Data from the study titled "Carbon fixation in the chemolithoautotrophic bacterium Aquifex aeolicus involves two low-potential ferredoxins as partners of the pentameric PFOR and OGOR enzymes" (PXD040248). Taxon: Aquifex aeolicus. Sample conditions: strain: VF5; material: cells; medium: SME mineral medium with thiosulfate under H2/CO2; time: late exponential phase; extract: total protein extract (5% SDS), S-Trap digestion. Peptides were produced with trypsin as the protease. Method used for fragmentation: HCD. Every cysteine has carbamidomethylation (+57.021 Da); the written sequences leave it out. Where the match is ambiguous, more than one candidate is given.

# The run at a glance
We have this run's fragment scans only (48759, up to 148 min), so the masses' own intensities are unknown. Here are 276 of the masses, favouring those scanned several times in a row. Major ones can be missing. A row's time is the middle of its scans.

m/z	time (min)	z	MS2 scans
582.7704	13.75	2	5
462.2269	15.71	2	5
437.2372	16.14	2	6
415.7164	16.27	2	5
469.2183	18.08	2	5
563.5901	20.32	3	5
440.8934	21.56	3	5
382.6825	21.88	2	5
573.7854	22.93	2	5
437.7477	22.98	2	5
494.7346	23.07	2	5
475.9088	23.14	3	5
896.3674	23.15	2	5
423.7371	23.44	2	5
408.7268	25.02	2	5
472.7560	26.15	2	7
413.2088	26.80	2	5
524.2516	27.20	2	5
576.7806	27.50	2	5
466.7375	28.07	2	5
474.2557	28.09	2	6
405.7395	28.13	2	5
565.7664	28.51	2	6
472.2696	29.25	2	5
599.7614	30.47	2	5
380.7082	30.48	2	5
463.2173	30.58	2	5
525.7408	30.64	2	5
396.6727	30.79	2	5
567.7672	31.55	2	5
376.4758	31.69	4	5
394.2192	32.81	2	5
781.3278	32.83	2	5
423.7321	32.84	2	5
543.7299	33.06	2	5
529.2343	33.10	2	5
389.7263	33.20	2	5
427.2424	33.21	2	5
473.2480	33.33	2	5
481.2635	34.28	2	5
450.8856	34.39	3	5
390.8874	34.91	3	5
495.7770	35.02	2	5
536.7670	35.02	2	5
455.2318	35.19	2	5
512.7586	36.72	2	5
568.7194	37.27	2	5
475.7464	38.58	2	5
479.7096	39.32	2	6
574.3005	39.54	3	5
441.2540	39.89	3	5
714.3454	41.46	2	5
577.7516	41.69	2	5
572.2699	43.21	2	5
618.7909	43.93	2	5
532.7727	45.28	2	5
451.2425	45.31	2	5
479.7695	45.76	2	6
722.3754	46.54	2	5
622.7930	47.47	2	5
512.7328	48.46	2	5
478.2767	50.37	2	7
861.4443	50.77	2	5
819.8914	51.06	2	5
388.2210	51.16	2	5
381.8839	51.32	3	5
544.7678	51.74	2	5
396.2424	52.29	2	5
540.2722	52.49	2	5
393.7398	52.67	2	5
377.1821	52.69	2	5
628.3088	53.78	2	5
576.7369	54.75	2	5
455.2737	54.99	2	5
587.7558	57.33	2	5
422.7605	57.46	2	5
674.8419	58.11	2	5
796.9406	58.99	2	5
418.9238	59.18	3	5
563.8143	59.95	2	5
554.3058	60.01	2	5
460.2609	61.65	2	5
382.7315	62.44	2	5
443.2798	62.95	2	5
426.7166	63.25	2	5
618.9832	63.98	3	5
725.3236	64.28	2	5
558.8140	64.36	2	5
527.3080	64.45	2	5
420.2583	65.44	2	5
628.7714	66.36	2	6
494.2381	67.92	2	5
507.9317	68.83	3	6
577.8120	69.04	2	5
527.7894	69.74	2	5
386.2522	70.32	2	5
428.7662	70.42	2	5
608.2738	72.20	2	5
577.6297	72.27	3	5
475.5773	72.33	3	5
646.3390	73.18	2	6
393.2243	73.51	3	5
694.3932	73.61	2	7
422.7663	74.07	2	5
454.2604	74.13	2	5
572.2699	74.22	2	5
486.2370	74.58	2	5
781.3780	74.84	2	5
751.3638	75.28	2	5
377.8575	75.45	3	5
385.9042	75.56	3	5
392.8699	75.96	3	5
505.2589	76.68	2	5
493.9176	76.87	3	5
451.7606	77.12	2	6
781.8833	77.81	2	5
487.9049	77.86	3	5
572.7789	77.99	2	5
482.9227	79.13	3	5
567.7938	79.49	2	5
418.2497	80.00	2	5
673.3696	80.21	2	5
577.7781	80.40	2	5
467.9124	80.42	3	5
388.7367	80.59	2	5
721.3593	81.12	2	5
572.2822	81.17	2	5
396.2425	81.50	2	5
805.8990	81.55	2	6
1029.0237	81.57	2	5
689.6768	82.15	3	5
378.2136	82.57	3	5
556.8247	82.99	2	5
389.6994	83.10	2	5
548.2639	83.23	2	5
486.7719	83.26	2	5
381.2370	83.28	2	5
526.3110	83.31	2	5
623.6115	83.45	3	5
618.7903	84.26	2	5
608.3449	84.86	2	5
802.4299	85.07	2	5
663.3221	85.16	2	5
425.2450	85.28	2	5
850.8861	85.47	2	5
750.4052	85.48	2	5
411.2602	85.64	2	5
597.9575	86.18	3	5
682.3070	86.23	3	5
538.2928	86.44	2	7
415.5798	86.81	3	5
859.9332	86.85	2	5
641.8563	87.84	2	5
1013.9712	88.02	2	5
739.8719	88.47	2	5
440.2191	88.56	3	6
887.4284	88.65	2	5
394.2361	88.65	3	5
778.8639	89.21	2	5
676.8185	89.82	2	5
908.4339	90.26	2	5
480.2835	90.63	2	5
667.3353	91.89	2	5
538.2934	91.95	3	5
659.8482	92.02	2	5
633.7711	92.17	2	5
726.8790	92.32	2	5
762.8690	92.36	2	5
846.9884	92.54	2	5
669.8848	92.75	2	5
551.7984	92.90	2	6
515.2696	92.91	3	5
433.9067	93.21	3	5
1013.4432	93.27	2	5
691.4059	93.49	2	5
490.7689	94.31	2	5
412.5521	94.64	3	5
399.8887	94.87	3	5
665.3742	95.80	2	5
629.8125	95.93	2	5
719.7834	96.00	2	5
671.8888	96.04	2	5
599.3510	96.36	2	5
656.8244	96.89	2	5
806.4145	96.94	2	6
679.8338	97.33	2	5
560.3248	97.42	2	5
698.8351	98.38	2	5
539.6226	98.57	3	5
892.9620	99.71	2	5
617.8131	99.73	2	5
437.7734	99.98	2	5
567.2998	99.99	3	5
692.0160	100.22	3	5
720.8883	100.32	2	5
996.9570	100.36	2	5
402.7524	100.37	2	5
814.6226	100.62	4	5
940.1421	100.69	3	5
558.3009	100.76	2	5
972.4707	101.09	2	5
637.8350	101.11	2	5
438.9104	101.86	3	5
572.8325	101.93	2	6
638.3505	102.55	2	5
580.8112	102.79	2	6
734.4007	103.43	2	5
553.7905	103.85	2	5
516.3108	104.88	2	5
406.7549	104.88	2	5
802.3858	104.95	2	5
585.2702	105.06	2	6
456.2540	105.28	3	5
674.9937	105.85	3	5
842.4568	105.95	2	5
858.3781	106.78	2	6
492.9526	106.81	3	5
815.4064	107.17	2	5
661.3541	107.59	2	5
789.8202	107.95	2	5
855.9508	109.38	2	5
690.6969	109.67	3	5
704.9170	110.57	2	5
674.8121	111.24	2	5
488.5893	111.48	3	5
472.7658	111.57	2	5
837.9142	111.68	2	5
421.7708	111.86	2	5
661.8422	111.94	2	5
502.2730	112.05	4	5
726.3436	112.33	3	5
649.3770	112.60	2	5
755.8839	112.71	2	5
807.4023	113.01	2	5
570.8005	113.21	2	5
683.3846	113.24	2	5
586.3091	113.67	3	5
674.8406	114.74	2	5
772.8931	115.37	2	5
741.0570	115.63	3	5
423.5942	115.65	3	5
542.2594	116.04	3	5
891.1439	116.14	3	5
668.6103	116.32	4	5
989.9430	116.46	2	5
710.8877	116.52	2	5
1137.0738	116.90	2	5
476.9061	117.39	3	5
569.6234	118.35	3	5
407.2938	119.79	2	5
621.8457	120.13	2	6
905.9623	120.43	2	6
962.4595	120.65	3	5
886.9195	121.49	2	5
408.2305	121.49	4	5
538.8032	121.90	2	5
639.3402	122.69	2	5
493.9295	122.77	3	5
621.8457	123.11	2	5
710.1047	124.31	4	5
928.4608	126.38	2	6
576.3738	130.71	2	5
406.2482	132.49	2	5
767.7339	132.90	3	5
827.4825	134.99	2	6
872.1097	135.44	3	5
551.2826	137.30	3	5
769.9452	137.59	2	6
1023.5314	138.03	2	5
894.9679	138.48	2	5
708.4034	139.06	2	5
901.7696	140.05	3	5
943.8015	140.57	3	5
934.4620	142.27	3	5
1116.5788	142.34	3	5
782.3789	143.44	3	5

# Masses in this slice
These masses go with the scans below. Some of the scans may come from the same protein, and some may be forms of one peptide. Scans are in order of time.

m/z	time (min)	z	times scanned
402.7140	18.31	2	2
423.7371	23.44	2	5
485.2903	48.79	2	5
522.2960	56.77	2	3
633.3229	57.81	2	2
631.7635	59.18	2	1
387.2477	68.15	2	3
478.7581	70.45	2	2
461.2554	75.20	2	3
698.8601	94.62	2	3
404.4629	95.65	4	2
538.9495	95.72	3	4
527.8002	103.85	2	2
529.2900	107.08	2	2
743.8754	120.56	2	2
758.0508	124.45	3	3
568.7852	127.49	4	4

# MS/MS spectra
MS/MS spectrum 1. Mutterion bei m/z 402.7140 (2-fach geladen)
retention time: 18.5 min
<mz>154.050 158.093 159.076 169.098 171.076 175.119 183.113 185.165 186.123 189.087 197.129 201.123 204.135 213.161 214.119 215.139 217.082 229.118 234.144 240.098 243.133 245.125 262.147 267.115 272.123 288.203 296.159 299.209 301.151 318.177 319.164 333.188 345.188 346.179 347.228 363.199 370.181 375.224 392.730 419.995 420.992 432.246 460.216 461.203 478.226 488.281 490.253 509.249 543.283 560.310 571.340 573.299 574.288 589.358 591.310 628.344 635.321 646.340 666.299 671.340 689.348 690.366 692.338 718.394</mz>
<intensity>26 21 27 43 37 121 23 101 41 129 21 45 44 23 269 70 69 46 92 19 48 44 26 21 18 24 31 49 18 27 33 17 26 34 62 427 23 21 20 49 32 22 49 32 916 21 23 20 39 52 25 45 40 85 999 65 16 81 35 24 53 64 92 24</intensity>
Peak labels: 591.310 (y5+), 478.226 (y4+), 363.199 (y3+), 214.119 (b3+), 189.087 (int. TS), 175.119 (y1+), 185.165 (int. VI-CO), 217.082 (int. DT), 460.216 (y4-H2O+), 229.118 (int. ID), 573.299 (y5-H2O+), 201.123 (int. ID-CO), 245.125 (y2-NH3+), 186.123 (a3+), 574.288 (y5-NH3+), 543.283 (b6+), 171.076 (int. TS-H2O), 461.203 (y4-NH3+), 296.159 (y5++), 345.188 (y3-H2O+), 213.161 (int. VI), 158.093 (y1-NH3+)
Assignment: GGVIDTSR
Conf.: near certain
Source protein: Enoyl-[acyl-carrier-protein] reductase [NADH] FabI (fabI, O67505)

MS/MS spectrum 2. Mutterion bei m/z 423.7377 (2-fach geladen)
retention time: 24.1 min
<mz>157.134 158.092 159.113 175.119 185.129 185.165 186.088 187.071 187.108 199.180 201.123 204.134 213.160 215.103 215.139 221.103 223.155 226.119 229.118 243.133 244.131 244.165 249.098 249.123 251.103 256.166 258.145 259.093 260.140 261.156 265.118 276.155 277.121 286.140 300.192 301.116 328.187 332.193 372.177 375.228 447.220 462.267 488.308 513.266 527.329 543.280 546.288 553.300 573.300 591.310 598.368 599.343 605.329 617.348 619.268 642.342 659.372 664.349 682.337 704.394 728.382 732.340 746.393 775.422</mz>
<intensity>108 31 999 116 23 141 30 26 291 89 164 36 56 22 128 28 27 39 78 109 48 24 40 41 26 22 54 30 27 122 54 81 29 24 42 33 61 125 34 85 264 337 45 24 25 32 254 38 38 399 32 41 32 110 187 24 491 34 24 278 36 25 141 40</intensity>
Peak labels: 591.310 (y5+), 462.267 (y4+), 704.394 (y6+), 175.119 (y1+), 573.300 (y5-H2O+), 158.092 (y1-NH3+), 256.166 (b3+)
Assignment: AALESTVR
Conf.: near certain
Source protein: Enoyl-[acyl-carrier-protein] reductase [NADH] FabI (fabI, O67505)
Probably co-isolated: SVLVDANK [z=2] - 187.108 (b2+), 261.156 (y2+), 300.192 (b3+), 332.193 (y3+), 447.220 (y4+), 546.288 (y5+), 659.372 (y6+)

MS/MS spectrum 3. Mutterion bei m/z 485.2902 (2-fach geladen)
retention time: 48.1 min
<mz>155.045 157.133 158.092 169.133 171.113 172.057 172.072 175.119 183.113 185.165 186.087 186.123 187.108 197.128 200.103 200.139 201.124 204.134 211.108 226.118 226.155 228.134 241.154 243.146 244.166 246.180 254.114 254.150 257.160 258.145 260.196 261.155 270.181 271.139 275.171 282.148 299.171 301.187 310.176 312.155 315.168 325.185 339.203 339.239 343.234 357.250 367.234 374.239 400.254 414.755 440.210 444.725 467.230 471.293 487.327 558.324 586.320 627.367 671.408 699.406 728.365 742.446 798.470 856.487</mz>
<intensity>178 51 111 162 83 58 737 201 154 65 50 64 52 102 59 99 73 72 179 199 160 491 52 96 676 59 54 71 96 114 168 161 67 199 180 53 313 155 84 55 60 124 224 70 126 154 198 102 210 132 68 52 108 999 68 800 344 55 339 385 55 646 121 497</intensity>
Peak labels: 471.293 (y5+), 558.324 (y6+), 742.446 (y8+), 856.487 (y9+), 228.134 (b2+), 671.408 (y7+), 299.171 (b3+), 400.254 (y4+), 226.118 (int. AGP), 211.108 (b2-NH3+), 169.133 (int. PV-CO), 183.113 (int. IS-H2O), 343.234 (y3+), 325.185 (int. AGPV), 158.092 (int. NA-CO), 197.128 (int. PV), 200.139 (a2+), 201.124 (int. IS), 254.150 (int. GPV), 246.180 (y2+), 282.148 (b3-NH3+), 186.087 (int. NA)
Assignment: INAISAGPVK
Conf.: near certain
Source protein: Enoyl-[acyl-carrier-protein] reductase [NADH] FabI (fabI, O67505)
Probably co-isolated: GNVLDPVQK [z=2] - 172.072 (b2+), 271.139 (b3+), 275.171 (y2+), 374.239 (y3+), 586.320 (y5+), 699.406 (y6+), 798.470 (y7+)

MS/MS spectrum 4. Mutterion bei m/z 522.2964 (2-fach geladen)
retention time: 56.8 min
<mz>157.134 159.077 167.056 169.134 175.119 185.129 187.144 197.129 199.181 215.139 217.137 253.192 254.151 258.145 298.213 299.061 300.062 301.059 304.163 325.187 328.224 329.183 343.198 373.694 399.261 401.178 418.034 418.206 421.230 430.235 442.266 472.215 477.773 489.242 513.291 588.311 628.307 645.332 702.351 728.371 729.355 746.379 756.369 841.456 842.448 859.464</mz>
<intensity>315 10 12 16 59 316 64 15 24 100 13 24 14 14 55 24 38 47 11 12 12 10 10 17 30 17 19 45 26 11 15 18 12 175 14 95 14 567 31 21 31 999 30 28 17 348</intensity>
Peak labels: 746.379 (y7+), 645.332 (y6+), 859.464 (y8+), 185.129 (b2+), 157.134 (a2+), 489.242 (y4+), 215.139 (int. IT), 588.311 (y5+), 187.144 (int. IT-CO), 175.119 (y1+), 298.213 (b3+), 418.206 (y3+), 729.355 (y7-NH3+), 399.261 (b4+), 841.456 (y8-H2O+), 421.230 (y8-H2O++), 728.371 (y7-H2O+), 472.215 (y4-NH3+), 401.178 (y3-NH3+), 373.694 (y7++), 197.129 (int. IT-H2O), 513.291 (precursor-H2O++), 628.307 (y6-NH3+), 258.145 (int. TGV), 328.224 (int. LIT), 477.773 (y9-H2O++), 304.163 (y2+), 430.235 (y8++), 159.077 (int. TG), 329.183 (int. TGVA)
Assignment: ALITGVANER
Conf.: near certain
Source protein: Enoyl-[acyl-carrier-protein] reductase [NADH] FabI (fabI, O67505)

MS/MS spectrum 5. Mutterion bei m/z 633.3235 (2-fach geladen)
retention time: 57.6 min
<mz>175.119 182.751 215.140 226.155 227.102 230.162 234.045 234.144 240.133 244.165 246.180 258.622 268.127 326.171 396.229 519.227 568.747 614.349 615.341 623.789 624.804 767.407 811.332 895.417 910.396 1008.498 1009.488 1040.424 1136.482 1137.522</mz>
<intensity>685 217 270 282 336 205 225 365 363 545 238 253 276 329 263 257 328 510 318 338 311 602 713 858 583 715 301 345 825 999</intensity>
Peak labels: 1137.522 (y9+), 895.417 (y7+), 1008.498 (y8+), 175.119 (y1+), 240.133 (b2-H2O+), 624.804 (precursor-NH3++)
Assignment: KEIAEEIYDR
Conf.: very likely
Source protein: DNA-binding protein HU (hup, O67461)

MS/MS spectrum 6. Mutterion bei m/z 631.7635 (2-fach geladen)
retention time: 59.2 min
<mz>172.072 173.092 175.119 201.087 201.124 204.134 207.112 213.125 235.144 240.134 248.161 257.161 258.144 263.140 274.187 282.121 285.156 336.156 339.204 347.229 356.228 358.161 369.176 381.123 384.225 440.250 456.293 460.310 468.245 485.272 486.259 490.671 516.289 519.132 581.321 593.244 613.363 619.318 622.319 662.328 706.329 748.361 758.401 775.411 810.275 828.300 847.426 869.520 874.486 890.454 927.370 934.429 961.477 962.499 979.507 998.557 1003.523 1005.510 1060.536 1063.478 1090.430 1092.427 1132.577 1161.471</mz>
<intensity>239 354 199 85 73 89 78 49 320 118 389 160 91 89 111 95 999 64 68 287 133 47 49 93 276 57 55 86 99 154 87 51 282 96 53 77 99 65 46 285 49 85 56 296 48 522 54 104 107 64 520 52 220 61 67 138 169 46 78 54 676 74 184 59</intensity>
Peak labels: no assignments
Assignment: no peptide assigned
Seems to contain ions of: KEEVIGMAEVR [z=2] - 175.119 (y1+), 258.144 (b2+), 274.187 (y2+), 486.259 (b4+), 662.328 (y6+), 775.411 (y7+), 874.486 (y8+), 1003.523 (y9+)

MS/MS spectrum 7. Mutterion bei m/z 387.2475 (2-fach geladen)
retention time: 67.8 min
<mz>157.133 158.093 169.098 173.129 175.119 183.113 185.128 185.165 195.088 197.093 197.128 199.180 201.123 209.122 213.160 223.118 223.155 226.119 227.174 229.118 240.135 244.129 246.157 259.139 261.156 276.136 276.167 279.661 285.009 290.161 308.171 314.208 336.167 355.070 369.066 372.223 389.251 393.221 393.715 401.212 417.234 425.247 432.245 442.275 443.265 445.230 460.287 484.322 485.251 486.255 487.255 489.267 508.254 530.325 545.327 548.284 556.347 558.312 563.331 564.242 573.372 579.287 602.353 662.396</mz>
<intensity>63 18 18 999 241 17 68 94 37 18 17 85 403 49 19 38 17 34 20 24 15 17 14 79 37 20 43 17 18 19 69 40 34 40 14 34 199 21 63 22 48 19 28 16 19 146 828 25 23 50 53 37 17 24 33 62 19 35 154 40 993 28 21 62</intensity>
Peak labels: 173.129 (a2+), 573.372 (y5+), 460.287 (y4+), 201.123 (b2+), 175.119 (y1+), 389.251 (y3+), 199.180 (int. LI-CO), 259.139 (y2-NH3+), 185.128 (int. IA), 157.133 (int. IA-CO), 276.167 (y2+), 314.208 (b3+), 372.223 (y3-NH3+), 227.174 (int. LI), 443.265 (y4-NH3+), 556.347 (y5-NH3+), 158.093 (y1-NH3+), 183.113 (b2-H2O+), 442.275 (y4-H2O+)
Assignment: SLIALTR
Conf.: near certain
Source protein: Enoyl-[acyl-carrier-protein] reductase [NADH] FabI (fabI, O67505)

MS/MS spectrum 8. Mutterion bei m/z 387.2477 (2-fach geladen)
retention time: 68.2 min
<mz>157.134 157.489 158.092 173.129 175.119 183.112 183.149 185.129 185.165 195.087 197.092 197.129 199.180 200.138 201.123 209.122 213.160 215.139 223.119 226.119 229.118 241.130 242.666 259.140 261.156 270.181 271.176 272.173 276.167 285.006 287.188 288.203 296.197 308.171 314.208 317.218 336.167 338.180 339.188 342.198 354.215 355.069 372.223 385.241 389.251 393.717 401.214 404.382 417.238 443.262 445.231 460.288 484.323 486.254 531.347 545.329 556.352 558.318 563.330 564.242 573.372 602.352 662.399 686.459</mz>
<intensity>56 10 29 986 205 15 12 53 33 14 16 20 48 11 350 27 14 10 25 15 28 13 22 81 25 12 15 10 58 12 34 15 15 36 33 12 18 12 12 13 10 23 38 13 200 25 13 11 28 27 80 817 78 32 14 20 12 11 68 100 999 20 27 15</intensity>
The same precursor as scan 7 and at about the same time. Shared peaks include scan 7's b2+, b3+, y1+, y2+, y3+, y4+ and y5+.
Peak labels: 573.372 (y5+), 173.129 (a2+), 460.288 (y4+), 201.123 (b2+), 175.119 (y1+), 389.251 (y3+), 259.140 (y2-NH3+), 276.167 (y2+), 157.134 (int. IA-CO), 185.129 (int. IA), 372.223 (y3-NH3+), 287.188 (y5++), 314.208 (b3+), 158.092 (y1-NH3+), 443.262 (y4-NH3+), 197.129 (int. LT-H2O), 183.112 (b2-H2O+), 296.197 (b3-H2O+), 686.459 (y6+), 385.241 (b4+), 215.139 (int. LT)
Assignment: SLIALTR
Conf.: near certain
Source protein: Enoyl-[acyl-carrier-protein] reductase [NADH] FabI (fabI, O67505)

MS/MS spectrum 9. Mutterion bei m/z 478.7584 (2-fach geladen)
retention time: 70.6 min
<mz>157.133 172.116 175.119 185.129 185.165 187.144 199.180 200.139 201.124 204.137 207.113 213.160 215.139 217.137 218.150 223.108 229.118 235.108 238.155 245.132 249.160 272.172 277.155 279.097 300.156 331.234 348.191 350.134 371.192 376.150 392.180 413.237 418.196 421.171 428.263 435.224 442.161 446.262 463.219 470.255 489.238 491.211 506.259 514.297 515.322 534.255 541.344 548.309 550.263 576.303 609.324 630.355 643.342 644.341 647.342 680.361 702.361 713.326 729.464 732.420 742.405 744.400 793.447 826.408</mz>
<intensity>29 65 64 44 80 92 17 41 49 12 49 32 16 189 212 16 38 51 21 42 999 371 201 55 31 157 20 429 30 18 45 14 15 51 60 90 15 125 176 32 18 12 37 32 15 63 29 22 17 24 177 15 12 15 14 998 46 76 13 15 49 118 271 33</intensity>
Peak labels: 249.160 (a2+), 680.361 (y6+), 350.134 (int. AYD), 793.447 (y7+), 218.150 (y2+), 277.155 (b2+), 609.324 (y5+), 463.219 (int. LAYD), 331.234 (y3+), 446.262 (y4+), 279.097 (int. YD), 235.108 (int. AY), 201.124 (y2-NH3+), 207.113 (int. AY-CO), 392.180 (int. YDI), 185.129 (int. LA), 200.139 (y2-H2O+), 229.118 (int. DI), 300.156 (int. DIA), 157.133 (int. LA-CO), 348.191 (b3+)
Assignment: YLAYDIAK
Conf.: near certain
Source protein: Enoyl-[acyl-carrier-protein] reductase [NADH] FabI (fabI, O67505)

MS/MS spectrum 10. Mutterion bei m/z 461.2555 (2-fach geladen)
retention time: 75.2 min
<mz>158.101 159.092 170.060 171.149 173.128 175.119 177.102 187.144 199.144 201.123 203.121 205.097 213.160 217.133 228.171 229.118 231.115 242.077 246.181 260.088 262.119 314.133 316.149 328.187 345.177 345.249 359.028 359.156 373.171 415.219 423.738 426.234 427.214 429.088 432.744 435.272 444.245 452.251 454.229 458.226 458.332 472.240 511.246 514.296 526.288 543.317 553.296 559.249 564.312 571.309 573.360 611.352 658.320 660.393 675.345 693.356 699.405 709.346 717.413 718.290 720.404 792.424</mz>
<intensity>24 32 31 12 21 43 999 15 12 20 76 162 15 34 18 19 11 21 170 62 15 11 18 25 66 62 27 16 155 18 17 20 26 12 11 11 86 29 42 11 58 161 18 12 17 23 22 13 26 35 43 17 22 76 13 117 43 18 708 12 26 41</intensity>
Peak labels: 177.102 (a2+), 717.413 (y7+), 246.181 (y2+), 205.097 (b2+), 373.171 (int. GSDL), 660.393 (y6+), 260.088 (int. GSD), 345.249 (y3+), 458.332 (y4+), 699.405 (y7-H2O+), 573.360 (y5+), 452.251 (precursor-H2O++), 328.187 (int. DLV), 658.320 (b7-H2O+), 242.077 (int. GSD-H2O), 201.123 (int. DL-CO), 229.118 (int. DL), 316.149 (int. SDL), 228.171 (y2-H2O+), 415.219 (int. SDLV), 423.738 (y8-H2O++), 262.119 (b3+), 213.160 (int. LV), 559.249 (b6-H2O+), 171.149 (int. VV-CO), 199.144 (int. VV), 432.744 (y8++)
Assignment: GFGSDLVVK
Conf.: near certain
Source protein: Enoyl-[acyl-carrier-protein] reductase [NADH] FabI (fabI, O67505)
Probably co-isolated: MVEEFIR [z=2] - 175.119 (y1+), 231.115 (b2+), 435.272 (y3+), 564.312 (y4+), 693.356 (y5+), 792.424 (y6+)

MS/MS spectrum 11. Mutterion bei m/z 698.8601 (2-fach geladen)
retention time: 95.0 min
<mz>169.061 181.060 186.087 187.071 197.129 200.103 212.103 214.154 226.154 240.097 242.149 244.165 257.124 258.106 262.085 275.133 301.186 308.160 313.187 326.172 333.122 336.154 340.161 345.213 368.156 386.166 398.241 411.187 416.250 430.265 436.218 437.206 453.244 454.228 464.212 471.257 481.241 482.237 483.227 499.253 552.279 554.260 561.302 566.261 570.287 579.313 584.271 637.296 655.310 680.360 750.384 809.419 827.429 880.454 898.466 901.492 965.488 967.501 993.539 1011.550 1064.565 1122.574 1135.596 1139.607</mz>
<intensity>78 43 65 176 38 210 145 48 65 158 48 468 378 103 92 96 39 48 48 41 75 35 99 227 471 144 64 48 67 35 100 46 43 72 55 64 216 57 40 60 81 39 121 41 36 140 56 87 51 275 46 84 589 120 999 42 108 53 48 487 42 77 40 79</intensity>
Peak labels: 898.466 (y8+), 827.429 (y7+), 1011.550 (y9+), 368.156 (b4-H2O+), 244.165 (y2+), 257.124 (int. GAQ), 680.360 (y6+), 345.213 (y3+), 481.241 (b5-H2O+), 200.103 (int. AQ), 187.071 (b2+), 240.097 (b3-H2O+), 386.166 (b4+), 579.313 (y5+), 561.302 (y5-H2O+), 880.454 (y8-H2O+), 258.106 (b3+), 809.419 (y7-H2O+), 552.279 (b6-H2O+), 1139.607 (y10+), 169.061 (b2-H2O+), 1122.574 (y10-NH3+), 416.250 (y4+), 226.154 (y2-H2O+), 398.241 (y4-H2O+), 471.257 (a5+), 499.253 (b5+), 993.539 (y9-H2O+), 214.154 (int. QL-CO), 313.187 (int. AQL), 242.149 (int. QL), 437.206 (int. TYAT), 483.227 (int. AFTY), 570.287 (b6+), 336.154 (int. TYA)
Assignment: EGAQLAFTYATPK
Conf.: near certain
Source protein: Enoyl-[acyl-carrier-protein] reductase [NADH] FabI (fabI, O67505)

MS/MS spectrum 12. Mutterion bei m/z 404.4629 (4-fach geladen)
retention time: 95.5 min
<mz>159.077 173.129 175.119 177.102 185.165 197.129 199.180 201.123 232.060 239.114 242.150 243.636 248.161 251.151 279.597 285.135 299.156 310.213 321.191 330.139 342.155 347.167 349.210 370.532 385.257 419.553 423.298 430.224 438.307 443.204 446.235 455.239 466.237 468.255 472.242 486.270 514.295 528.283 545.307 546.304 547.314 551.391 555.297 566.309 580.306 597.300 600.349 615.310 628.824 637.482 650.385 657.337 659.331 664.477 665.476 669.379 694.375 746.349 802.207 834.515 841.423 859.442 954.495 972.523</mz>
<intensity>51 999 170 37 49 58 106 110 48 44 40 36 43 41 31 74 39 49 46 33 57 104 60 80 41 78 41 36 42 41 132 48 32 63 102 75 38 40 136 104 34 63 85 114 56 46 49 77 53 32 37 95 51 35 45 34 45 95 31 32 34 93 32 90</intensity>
Peak labels: 173.129 (a2+), 201.123 (b2+), 472.242 (y12+++), 657.337 (y11++), 746.349 (y6+), 859.442 (y7+), 972.523 (y8+), 555.297 (y9++), 370.532 (y9+++), 419.553 (y10+++), 615.310 (y5+), 486.270 (y4+), 285.135 (int. FH), 468.255 (y4-H2O+), 349.210 (y3+), 342.155 (int. GFH), 628.824 (y10++), 159.077 (int. TG), 455.239 (int. GFHL), 597.300 (y5-H2O+), 239.114 (int. HT), 248.161 (y2+), 251.151 (int. HL), 443.204 (int. TGFH), 299.156 (y5-H2O++), 243.636 (y4++), 430.224 (y7++), 841.423 (y7-H2O+), 954.495 (y8-H2O+)
Assignment: SITGFHLLMEHTTK
Conf.: near certain
Source protein: Enoyl-[acyl-carrier-protein] reductase [NADH] FabI (fabI, O67505)

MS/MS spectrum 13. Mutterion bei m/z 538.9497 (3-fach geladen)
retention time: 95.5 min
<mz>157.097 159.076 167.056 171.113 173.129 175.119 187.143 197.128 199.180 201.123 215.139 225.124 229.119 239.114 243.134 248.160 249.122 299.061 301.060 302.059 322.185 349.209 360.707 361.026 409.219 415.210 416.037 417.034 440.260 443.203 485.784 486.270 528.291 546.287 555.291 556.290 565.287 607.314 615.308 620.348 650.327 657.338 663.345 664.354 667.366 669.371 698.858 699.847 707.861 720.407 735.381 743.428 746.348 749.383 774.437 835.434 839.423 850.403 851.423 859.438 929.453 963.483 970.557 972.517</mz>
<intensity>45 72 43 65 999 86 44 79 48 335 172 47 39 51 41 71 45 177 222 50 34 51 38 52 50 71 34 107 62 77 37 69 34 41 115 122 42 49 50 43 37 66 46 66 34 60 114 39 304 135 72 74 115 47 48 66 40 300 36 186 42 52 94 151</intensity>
The same neutral mass as scan 12, at another charge and at about the same time. The peaks in common include scan 12's y3+, y4+, y5+, y6+, y7+, y8+, y9++ and y11++.
Peak labels: 173.129 (a2+), 201.123 (b2+), 707.861 (y12++), 859.438 (y7+), 215.139 (int. IT), 972.517 (y8+), 556.290 (b10-H2O++), 555.291 (y9++), 746.348 (y6+), 698.858 (y12-H2O++), 197.128 (int. IT-H2O), 443.203 (int. TGFH), 159.076 (int. TG), 248.160 (y2+), 486.270 (y4+), 657.338 (y11++), 349.209 (y3+), 239.114 (int. HT), 615.308 (y5+), 187.143 (int. IT-CO), 565.287 (b10++), 546.287 (y9-H2O++)
Assignment: SITGFHLLMEHTTK
Conf.: near certain
Source protein: Enoyl-[acyl-carrier-protein] reductase [NADH] FabI (fabI, O67505)

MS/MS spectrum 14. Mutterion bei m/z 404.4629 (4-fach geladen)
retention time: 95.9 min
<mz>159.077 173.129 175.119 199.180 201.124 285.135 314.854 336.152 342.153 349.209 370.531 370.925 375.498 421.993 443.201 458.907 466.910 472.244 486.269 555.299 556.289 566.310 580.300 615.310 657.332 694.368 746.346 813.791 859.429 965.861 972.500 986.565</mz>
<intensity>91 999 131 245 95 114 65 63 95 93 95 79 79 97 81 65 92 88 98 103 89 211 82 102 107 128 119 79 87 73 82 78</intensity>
Same precursor as scan 12 and at about the same time. Shared peaks include that scan's y4+, y5+, y6+, y7+, y9++, y9+++, y11++ and y12+++.
Peak labels: 173.129 (a2+), 746.346 (y6+), 285.135 (int. FH), 657.332 (y11++), 555.299 (y9++), 615.310 (y5+), 486.269 (y4+), 370.531 (y9+++), 201.124 (b2+), 349.209 (y3+), 159.077 (int. TG), 556.289 (b10-H2O++), 472.244 (y12+++), 859.429 (y7+), 443.201 (int. TGFH)
Assignment: SITGFHLLMEHTTK
Conf.: near certain
Source protein: Enoyl-[acyl-carrier-protein] reductase [NADH] FabI (fabI, O67505)

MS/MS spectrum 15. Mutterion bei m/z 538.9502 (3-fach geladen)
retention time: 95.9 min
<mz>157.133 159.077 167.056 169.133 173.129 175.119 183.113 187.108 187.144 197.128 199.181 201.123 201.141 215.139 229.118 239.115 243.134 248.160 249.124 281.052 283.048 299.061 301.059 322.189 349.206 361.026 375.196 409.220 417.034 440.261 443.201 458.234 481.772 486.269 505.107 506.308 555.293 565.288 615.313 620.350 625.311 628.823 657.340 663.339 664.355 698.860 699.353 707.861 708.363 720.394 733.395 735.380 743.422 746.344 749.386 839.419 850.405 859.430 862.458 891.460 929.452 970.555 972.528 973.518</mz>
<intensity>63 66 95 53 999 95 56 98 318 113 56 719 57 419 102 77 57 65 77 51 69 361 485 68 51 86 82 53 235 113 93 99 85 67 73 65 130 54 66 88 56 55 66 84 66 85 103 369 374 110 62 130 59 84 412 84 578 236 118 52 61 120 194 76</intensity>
Same precursor as scan 13 and at about the same time. Recurring here: scan 13's y4+, y5+, y6+, y7+, y8+, y9++, y11++ and y12++.
Peak labels: 173.129 (a2+), 201.123 (b2+), 708.363 (y12++ isotope), 707.861 (y12++), 859.430 (y7+), 972.528 (y8+), 555.293 (y9++), 699.353 (y12-NH3++), 443.201 (int. TGFH), 698.860 (y12-H2O++), 746.344 (y6+), 486.269 (y4+), 657.340 (y11++), 615.313 (y5+), 248.160 (y2+), 625.311 (b6-H2O+), 183.113 (b2-H2O+), 628.823 (y10++), 565.288 (b10++), 349.206 (y3+)
Assignment: SITGFHLLMEHTTK
Conf.: near certain
Source protein: Enoyl-[acyl-carrier-protein] reductase [NADH] FabI (fabI, O67505)

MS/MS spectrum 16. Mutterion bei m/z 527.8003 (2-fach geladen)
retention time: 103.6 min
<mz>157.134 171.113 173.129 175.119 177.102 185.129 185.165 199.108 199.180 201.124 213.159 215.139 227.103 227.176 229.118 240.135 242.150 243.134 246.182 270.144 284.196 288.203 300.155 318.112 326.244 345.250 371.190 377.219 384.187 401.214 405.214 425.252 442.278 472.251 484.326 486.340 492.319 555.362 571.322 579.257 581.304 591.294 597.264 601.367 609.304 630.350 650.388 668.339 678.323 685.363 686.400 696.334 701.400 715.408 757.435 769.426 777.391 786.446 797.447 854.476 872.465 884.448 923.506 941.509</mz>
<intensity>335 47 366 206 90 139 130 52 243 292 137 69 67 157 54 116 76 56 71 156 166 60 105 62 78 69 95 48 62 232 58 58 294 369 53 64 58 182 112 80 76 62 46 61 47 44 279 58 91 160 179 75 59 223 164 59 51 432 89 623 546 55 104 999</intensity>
Peak labels: 941.509 (y9+), 854.476 (y8+), 173.129 (a2+), 201.124 (b2+), 650.388 (y6+), 240.135 (b3-H2O+), 923.506 (y9-H2O+), 246.182 (y2+), 345.250 (y3+), 492.319 (y4+), 405.214 (b4+), 377.219 (a4+)
Assignment: ISGFGTFVVK
Conf.: near certain
Source protein: DNA-binding protein HU (hup, O67461)
Probably co-isolated: AIDAMIPIGR [z=2] - 175.119 (y1+), 185.129 (b2+), 300.155 (b3+), 442.278 (y4+), 555.362 (y5+), 686.400 (y6+), 757.435 (y7+), 872.465 (y8+)

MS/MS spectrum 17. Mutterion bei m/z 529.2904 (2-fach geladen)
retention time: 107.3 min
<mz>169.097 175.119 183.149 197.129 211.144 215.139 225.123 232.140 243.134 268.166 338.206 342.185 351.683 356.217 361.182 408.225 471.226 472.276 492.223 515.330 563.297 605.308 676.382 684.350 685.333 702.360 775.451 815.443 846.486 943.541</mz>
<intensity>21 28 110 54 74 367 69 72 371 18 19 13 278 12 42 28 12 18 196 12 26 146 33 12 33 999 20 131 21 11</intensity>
Peak labels: 702.360 (y6+), 243.134 (b2+), 215.139 (a2+), 351.683 (y6++), 492.223 (y4+), 605.308 (y5+), 815.443 (y7+), 183.149 (int. LP-CO), 211.144 (int. LP), 232.140 (y2+), 225.123 (b2-H2O+), 361.182 (y3+), 685.333 (y6-NH3+), 175.119 (y1+), 408.225 (y7++), 338.206 (b3-H2O+), 342.185 (int. PLM), 471.226 (int. PLME), 356.217 (b3+), 684.350 (y6-H2O+)
Assignment: ELLPLMEGR
Conf.: near certain
Source protein: Enoyl-[acyl-carrier-protein] reductase [NADH] FabI (fabI, O67505)

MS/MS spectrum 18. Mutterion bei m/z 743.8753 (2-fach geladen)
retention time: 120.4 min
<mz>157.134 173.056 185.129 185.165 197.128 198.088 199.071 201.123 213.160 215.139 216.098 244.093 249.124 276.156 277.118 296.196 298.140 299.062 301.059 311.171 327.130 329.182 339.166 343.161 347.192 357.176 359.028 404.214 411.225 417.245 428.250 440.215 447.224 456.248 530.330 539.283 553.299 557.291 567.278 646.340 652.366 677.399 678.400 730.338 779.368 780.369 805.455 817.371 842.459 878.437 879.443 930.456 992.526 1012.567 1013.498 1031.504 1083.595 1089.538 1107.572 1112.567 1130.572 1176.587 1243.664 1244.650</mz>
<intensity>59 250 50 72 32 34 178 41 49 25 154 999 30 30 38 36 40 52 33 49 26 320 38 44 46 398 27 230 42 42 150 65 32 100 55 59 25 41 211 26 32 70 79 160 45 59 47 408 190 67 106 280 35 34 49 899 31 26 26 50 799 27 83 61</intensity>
Peak labels: 244.093 (b3+), 1031.504 (y9+), 1130.572 (y10+), 817.371 (y7+), 357.176 (b4+), 329.182 (y3-H2O+), 930.456 (y8+), 173.056 (b2+), 404.214 (y4+), 567.278 (y5+), 730.338 (y6+), 216.098 (a3+), 428.250 (a5+), 456.248 (b5+), 1243.664 (y11+), 185.165 (int. IV-CO), 539.283 (b6-H2O+), 157.134 (int. AI-CO), 1112.567 (y10-H2O+), 185.129 (int. AI), 1013.498 (y9-H2O+), 213.160 (int. IV), 347.192 (y3+), 557.291 (b6+), 201.123 (int. VT), 339.166 (b4-H2O+), 197.128 (int. TL-H2O), 652.366 (b7-H2O+), 276.156 (y2+), 215.139 (int. TL)
Assignment: N(deam)GAIVTLSYYGAEK
Conf.: near certain
Source protein: Enoyl-[acyl-carrier-protein] reductase [NADH] FabI (fabI, O67505)

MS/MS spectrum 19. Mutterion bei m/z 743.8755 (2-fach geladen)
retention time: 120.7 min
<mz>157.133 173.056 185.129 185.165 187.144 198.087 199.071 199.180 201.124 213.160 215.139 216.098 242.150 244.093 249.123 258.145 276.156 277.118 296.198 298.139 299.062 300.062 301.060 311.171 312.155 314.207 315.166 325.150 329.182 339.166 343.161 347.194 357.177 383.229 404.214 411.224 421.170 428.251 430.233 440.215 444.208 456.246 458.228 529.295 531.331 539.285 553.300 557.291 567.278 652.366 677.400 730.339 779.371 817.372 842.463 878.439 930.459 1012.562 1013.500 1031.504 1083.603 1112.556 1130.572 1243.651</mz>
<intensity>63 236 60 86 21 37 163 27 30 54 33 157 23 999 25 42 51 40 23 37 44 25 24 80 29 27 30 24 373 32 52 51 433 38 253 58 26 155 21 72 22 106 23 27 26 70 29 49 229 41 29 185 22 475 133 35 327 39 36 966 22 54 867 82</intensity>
The same precursor as scan 18 and at about the same time. Recurring here: that scan's y4+, y5+, y6+, y7+, y8+, y9+, y10+ and y11+.
Peak labels: 244.093 (b3+), 1031.504 (y9+), 1130.572 (y10+), 817.372 (y7+), 357.177 (b4+), 329.182 (y3-H2O+), 930.459 (y8+), 404.214 (y4+), 173.056 (b2+), 567.278 (y5+), 730.339 (y6+), 216.098 (a3+), 428.251 (a5+), 456.246 (b5+), 185.165 (int. IV-CO), 1243.651 (y11+), 539.285 (b6-H2O+), 157.133 (int. AI-CO), 185.129 (int. AI), 1112.556 (y10-H2O+), 213.160 (int. IV), 276.156 (y2+), 347.194 (y3+), 557.291 (b6+), 258.145 (y2-H2O+), 652.366 (b7-H2O+), 1013.500 (y9-H2O+), 215.139 (int. TL), 339.166 (b4-H2O+), 201.124 (int. VT), 529.295 (a6+), 314.207 (int. IVT), 421.170 (int. YGAE), 296.198 (int. IVT-H2O), 242.150 (int. GAI), 187.144 (int. TL-CO)
Assignment: N(deam)GAIVTLSYYGAEK
Conf.: near certain
Source protein: Enoyl-[acyl-carrier-protein] reductase [NADH] FabI (fabI, O67505)

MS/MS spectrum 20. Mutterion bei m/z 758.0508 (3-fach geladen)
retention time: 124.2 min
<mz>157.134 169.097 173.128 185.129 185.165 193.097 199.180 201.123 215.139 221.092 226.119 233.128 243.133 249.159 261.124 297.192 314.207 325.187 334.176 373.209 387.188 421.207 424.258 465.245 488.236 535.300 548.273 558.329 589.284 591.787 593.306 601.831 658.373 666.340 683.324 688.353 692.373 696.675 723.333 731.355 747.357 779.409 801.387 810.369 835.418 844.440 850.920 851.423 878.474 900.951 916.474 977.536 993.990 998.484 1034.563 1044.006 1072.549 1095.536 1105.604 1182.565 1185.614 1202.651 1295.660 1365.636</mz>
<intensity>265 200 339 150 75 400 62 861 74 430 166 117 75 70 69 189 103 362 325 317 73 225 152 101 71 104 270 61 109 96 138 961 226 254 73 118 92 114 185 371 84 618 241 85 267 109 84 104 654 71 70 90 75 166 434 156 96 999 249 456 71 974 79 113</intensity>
Peak labels: 325.187 (b4-H2O+), 157.134 (a2+), 666.340 (y6+), 801.387 (y14++), 1044.006 (y19++), 185.129 (b2+), 1365.636 (y12+), 535.300 (y5+), 851.423 (y15++ isotope), 850.920 (y15++), 683.324 (y12++), 916.474 (y8+)
Assignment: AITGEVVHVDNGYHIMGVFGR with an M+1 precursor
Conf.: very likely
Source protein: Enoyl-[acyl-carrier-protein] reductase [NADH] FabI (fabI, O67505)

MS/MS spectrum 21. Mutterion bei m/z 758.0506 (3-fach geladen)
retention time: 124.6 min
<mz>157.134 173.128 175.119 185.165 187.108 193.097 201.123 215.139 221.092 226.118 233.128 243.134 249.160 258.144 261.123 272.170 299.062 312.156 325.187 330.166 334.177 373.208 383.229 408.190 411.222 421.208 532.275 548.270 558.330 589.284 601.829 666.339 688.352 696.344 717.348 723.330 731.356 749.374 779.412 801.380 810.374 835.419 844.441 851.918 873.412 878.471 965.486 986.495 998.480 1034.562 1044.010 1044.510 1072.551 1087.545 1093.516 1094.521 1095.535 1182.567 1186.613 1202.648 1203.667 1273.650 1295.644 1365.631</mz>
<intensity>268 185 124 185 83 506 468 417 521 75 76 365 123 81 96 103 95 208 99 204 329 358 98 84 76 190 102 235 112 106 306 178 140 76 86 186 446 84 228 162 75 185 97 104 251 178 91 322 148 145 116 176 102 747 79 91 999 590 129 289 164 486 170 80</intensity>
Peak labels: 157.134 (a2+), 779.412 (y7+), 666.339 (y6+), 1044.510 (y19++ isotope), 801.380 (y14++), 175.119 (y1+), 1044.010 (y19++), 325.187 (b4-H2O+), 1365.631 (y12+), 696.344 (y19+++)
Assignment: AITGEVVHVDNGYHIMGVFGR with an M+1 precursor
Conf.: likely
Source protein: Enoyl-[acyl-carrier-protein] reductase [NADH] FabI (fabI, O67505), if the peptide is right

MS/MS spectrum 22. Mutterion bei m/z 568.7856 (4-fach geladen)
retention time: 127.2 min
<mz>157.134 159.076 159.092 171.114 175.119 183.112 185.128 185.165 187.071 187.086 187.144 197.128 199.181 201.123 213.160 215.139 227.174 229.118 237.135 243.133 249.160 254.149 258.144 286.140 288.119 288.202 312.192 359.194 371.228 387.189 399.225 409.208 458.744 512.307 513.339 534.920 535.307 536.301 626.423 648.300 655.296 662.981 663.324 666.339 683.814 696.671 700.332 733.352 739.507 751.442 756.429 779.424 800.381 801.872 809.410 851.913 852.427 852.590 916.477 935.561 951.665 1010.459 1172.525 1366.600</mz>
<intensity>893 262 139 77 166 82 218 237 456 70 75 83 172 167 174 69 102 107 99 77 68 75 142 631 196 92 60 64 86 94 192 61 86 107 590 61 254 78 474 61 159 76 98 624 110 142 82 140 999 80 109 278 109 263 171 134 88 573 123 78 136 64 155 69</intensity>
Peak labels: 157.134 (a2+), 286.140 (int. GEV), 666.339 (y6+), 779.424 (y7+), 801.872 (y14++), 185.128 (b2+), 288.119 (int. TGE), 175.119 (y1+), 696.671 (y19+++), 733.352 (y13++), 916.477 (y8+), 683.814 (y12++), 387.189 (int. TGEV), 458.744 (y8++), 662.981 (y18+++), 534.920 (y14+++)
Assignment: AITGEVVHVDN(deam)GYHIMGVFGR
Conf.: very likely
Source protein: Enoyl-[acyl-carrier-protein] reductase [NADH] FabI (fabI, O67505)

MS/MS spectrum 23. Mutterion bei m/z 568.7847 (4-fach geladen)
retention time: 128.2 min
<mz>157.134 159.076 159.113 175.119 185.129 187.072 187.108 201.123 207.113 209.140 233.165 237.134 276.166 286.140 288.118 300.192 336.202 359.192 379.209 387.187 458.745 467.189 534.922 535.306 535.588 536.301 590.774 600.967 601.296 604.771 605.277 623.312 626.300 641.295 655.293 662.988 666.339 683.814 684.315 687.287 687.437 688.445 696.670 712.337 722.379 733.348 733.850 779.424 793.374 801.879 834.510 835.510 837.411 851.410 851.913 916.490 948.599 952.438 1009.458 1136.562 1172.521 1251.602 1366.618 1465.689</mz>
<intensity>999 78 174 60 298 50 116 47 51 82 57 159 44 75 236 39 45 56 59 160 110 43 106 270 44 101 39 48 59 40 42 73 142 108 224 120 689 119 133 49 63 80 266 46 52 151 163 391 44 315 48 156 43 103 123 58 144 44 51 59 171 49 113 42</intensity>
The same precursor as scan 22. Recurring here: scan 22's y8+, y8++, y12++, y13++, y14++, y14+++, y18+++ and y19+++.
Peak labels: 157.134 (a2+), 666.339 (y6+), 779.424 (y7+), 801.879 (y14++), 185.129 (b2+), 696.670 (y19+++), 288.118 (int. TGE), 733.850 (y13++ isotope), 387.187 (int. TGEV), 237.134 (int. VH), 733.348 (y13++), 626.300 (y11++), 684.315 (y12++ isotope), 851.913 (y15++ isotope), 662.988 (y18+++), 683.814 (y12++), 1366.618 (y12+), 458.745 (y8++), 534.922 (y14+++), 851.410 (y15++), 209.140 (int. VH-CO), 159.076 (int. TG), 286.140 (int. GEV), 175.119 (y1+), 601.296 (y16+++ isotope), 1136.562 (b11+), 379.209 (y3+), 916.490 (y8+), 187.072 (int. GE), 1251.602 (y11+), 600.967 (y16+++), 336.202 (int. VVH), 467.189 (int. HVDN(deam)), 1465.689 (y13+)
Assignment: AITGEVVHVDN(deam)GYHIMGVFGR
Conf.: near certain
Source protein: Enoyl-[acyl-carrier-protein] reductase [NADH] FabI (fabI, O67505)

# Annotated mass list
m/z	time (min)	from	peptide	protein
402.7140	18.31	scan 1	GGVIDTSR	fabI
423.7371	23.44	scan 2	AALESTVR	fabI
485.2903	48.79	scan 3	INAISAGPVK	fabI
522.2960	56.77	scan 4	ALITGVANER	fabI
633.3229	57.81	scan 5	KEIAEEIYDR	hup
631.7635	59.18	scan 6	unassigned	-
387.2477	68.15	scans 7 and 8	SLIALTR	fabI
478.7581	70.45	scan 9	YLAYDIAK	fabI
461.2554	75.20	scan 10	GFGSDLVVK	fabI
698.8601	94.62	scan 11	EGAQLAFTYATPK	fabI
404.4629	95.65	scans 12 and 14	SITGFHLLMEHTTK	fabI
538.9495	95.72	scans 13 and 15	SITGFHLLMEHTTK	fabI
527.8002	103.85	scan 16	ISGFGTFVVK	hup
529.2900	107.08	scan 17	ELLPLMEGR	fabI
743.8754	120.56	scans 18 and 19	N(deam)GAIVTLSYYGAEK	fabI
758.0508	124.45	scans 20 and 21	AITGEVVHVDNGYHIMGVFGR with an M+1 precursor	fabI
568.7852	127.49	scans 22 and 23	AITGEVVHVDN(deam)GYHIMGVFGR	fabI

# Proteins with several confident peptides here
- Scans 1, 2, 3, 4, 7, 8, 9, 10, 11, 12, 13, 14, 15, 17, 18, 19, 20, 22 and 23: 12 peptides of Enoyl-[acyl-carrier-protein] reductase [NADH] FabI (fabI, O67505). These scans cover residues 9-18, 31-43, 54-62, 102-109, 122-151, 164-179, 184-193, 199-212 and 239-259 of its 270 residues. Scan 21 may belong here too.
- Scans 5 and 16: 2 peptides of DNA-binding protein HU (hup, O67461). These scans cover residues 4-13 and 50-59 of its 94 residues.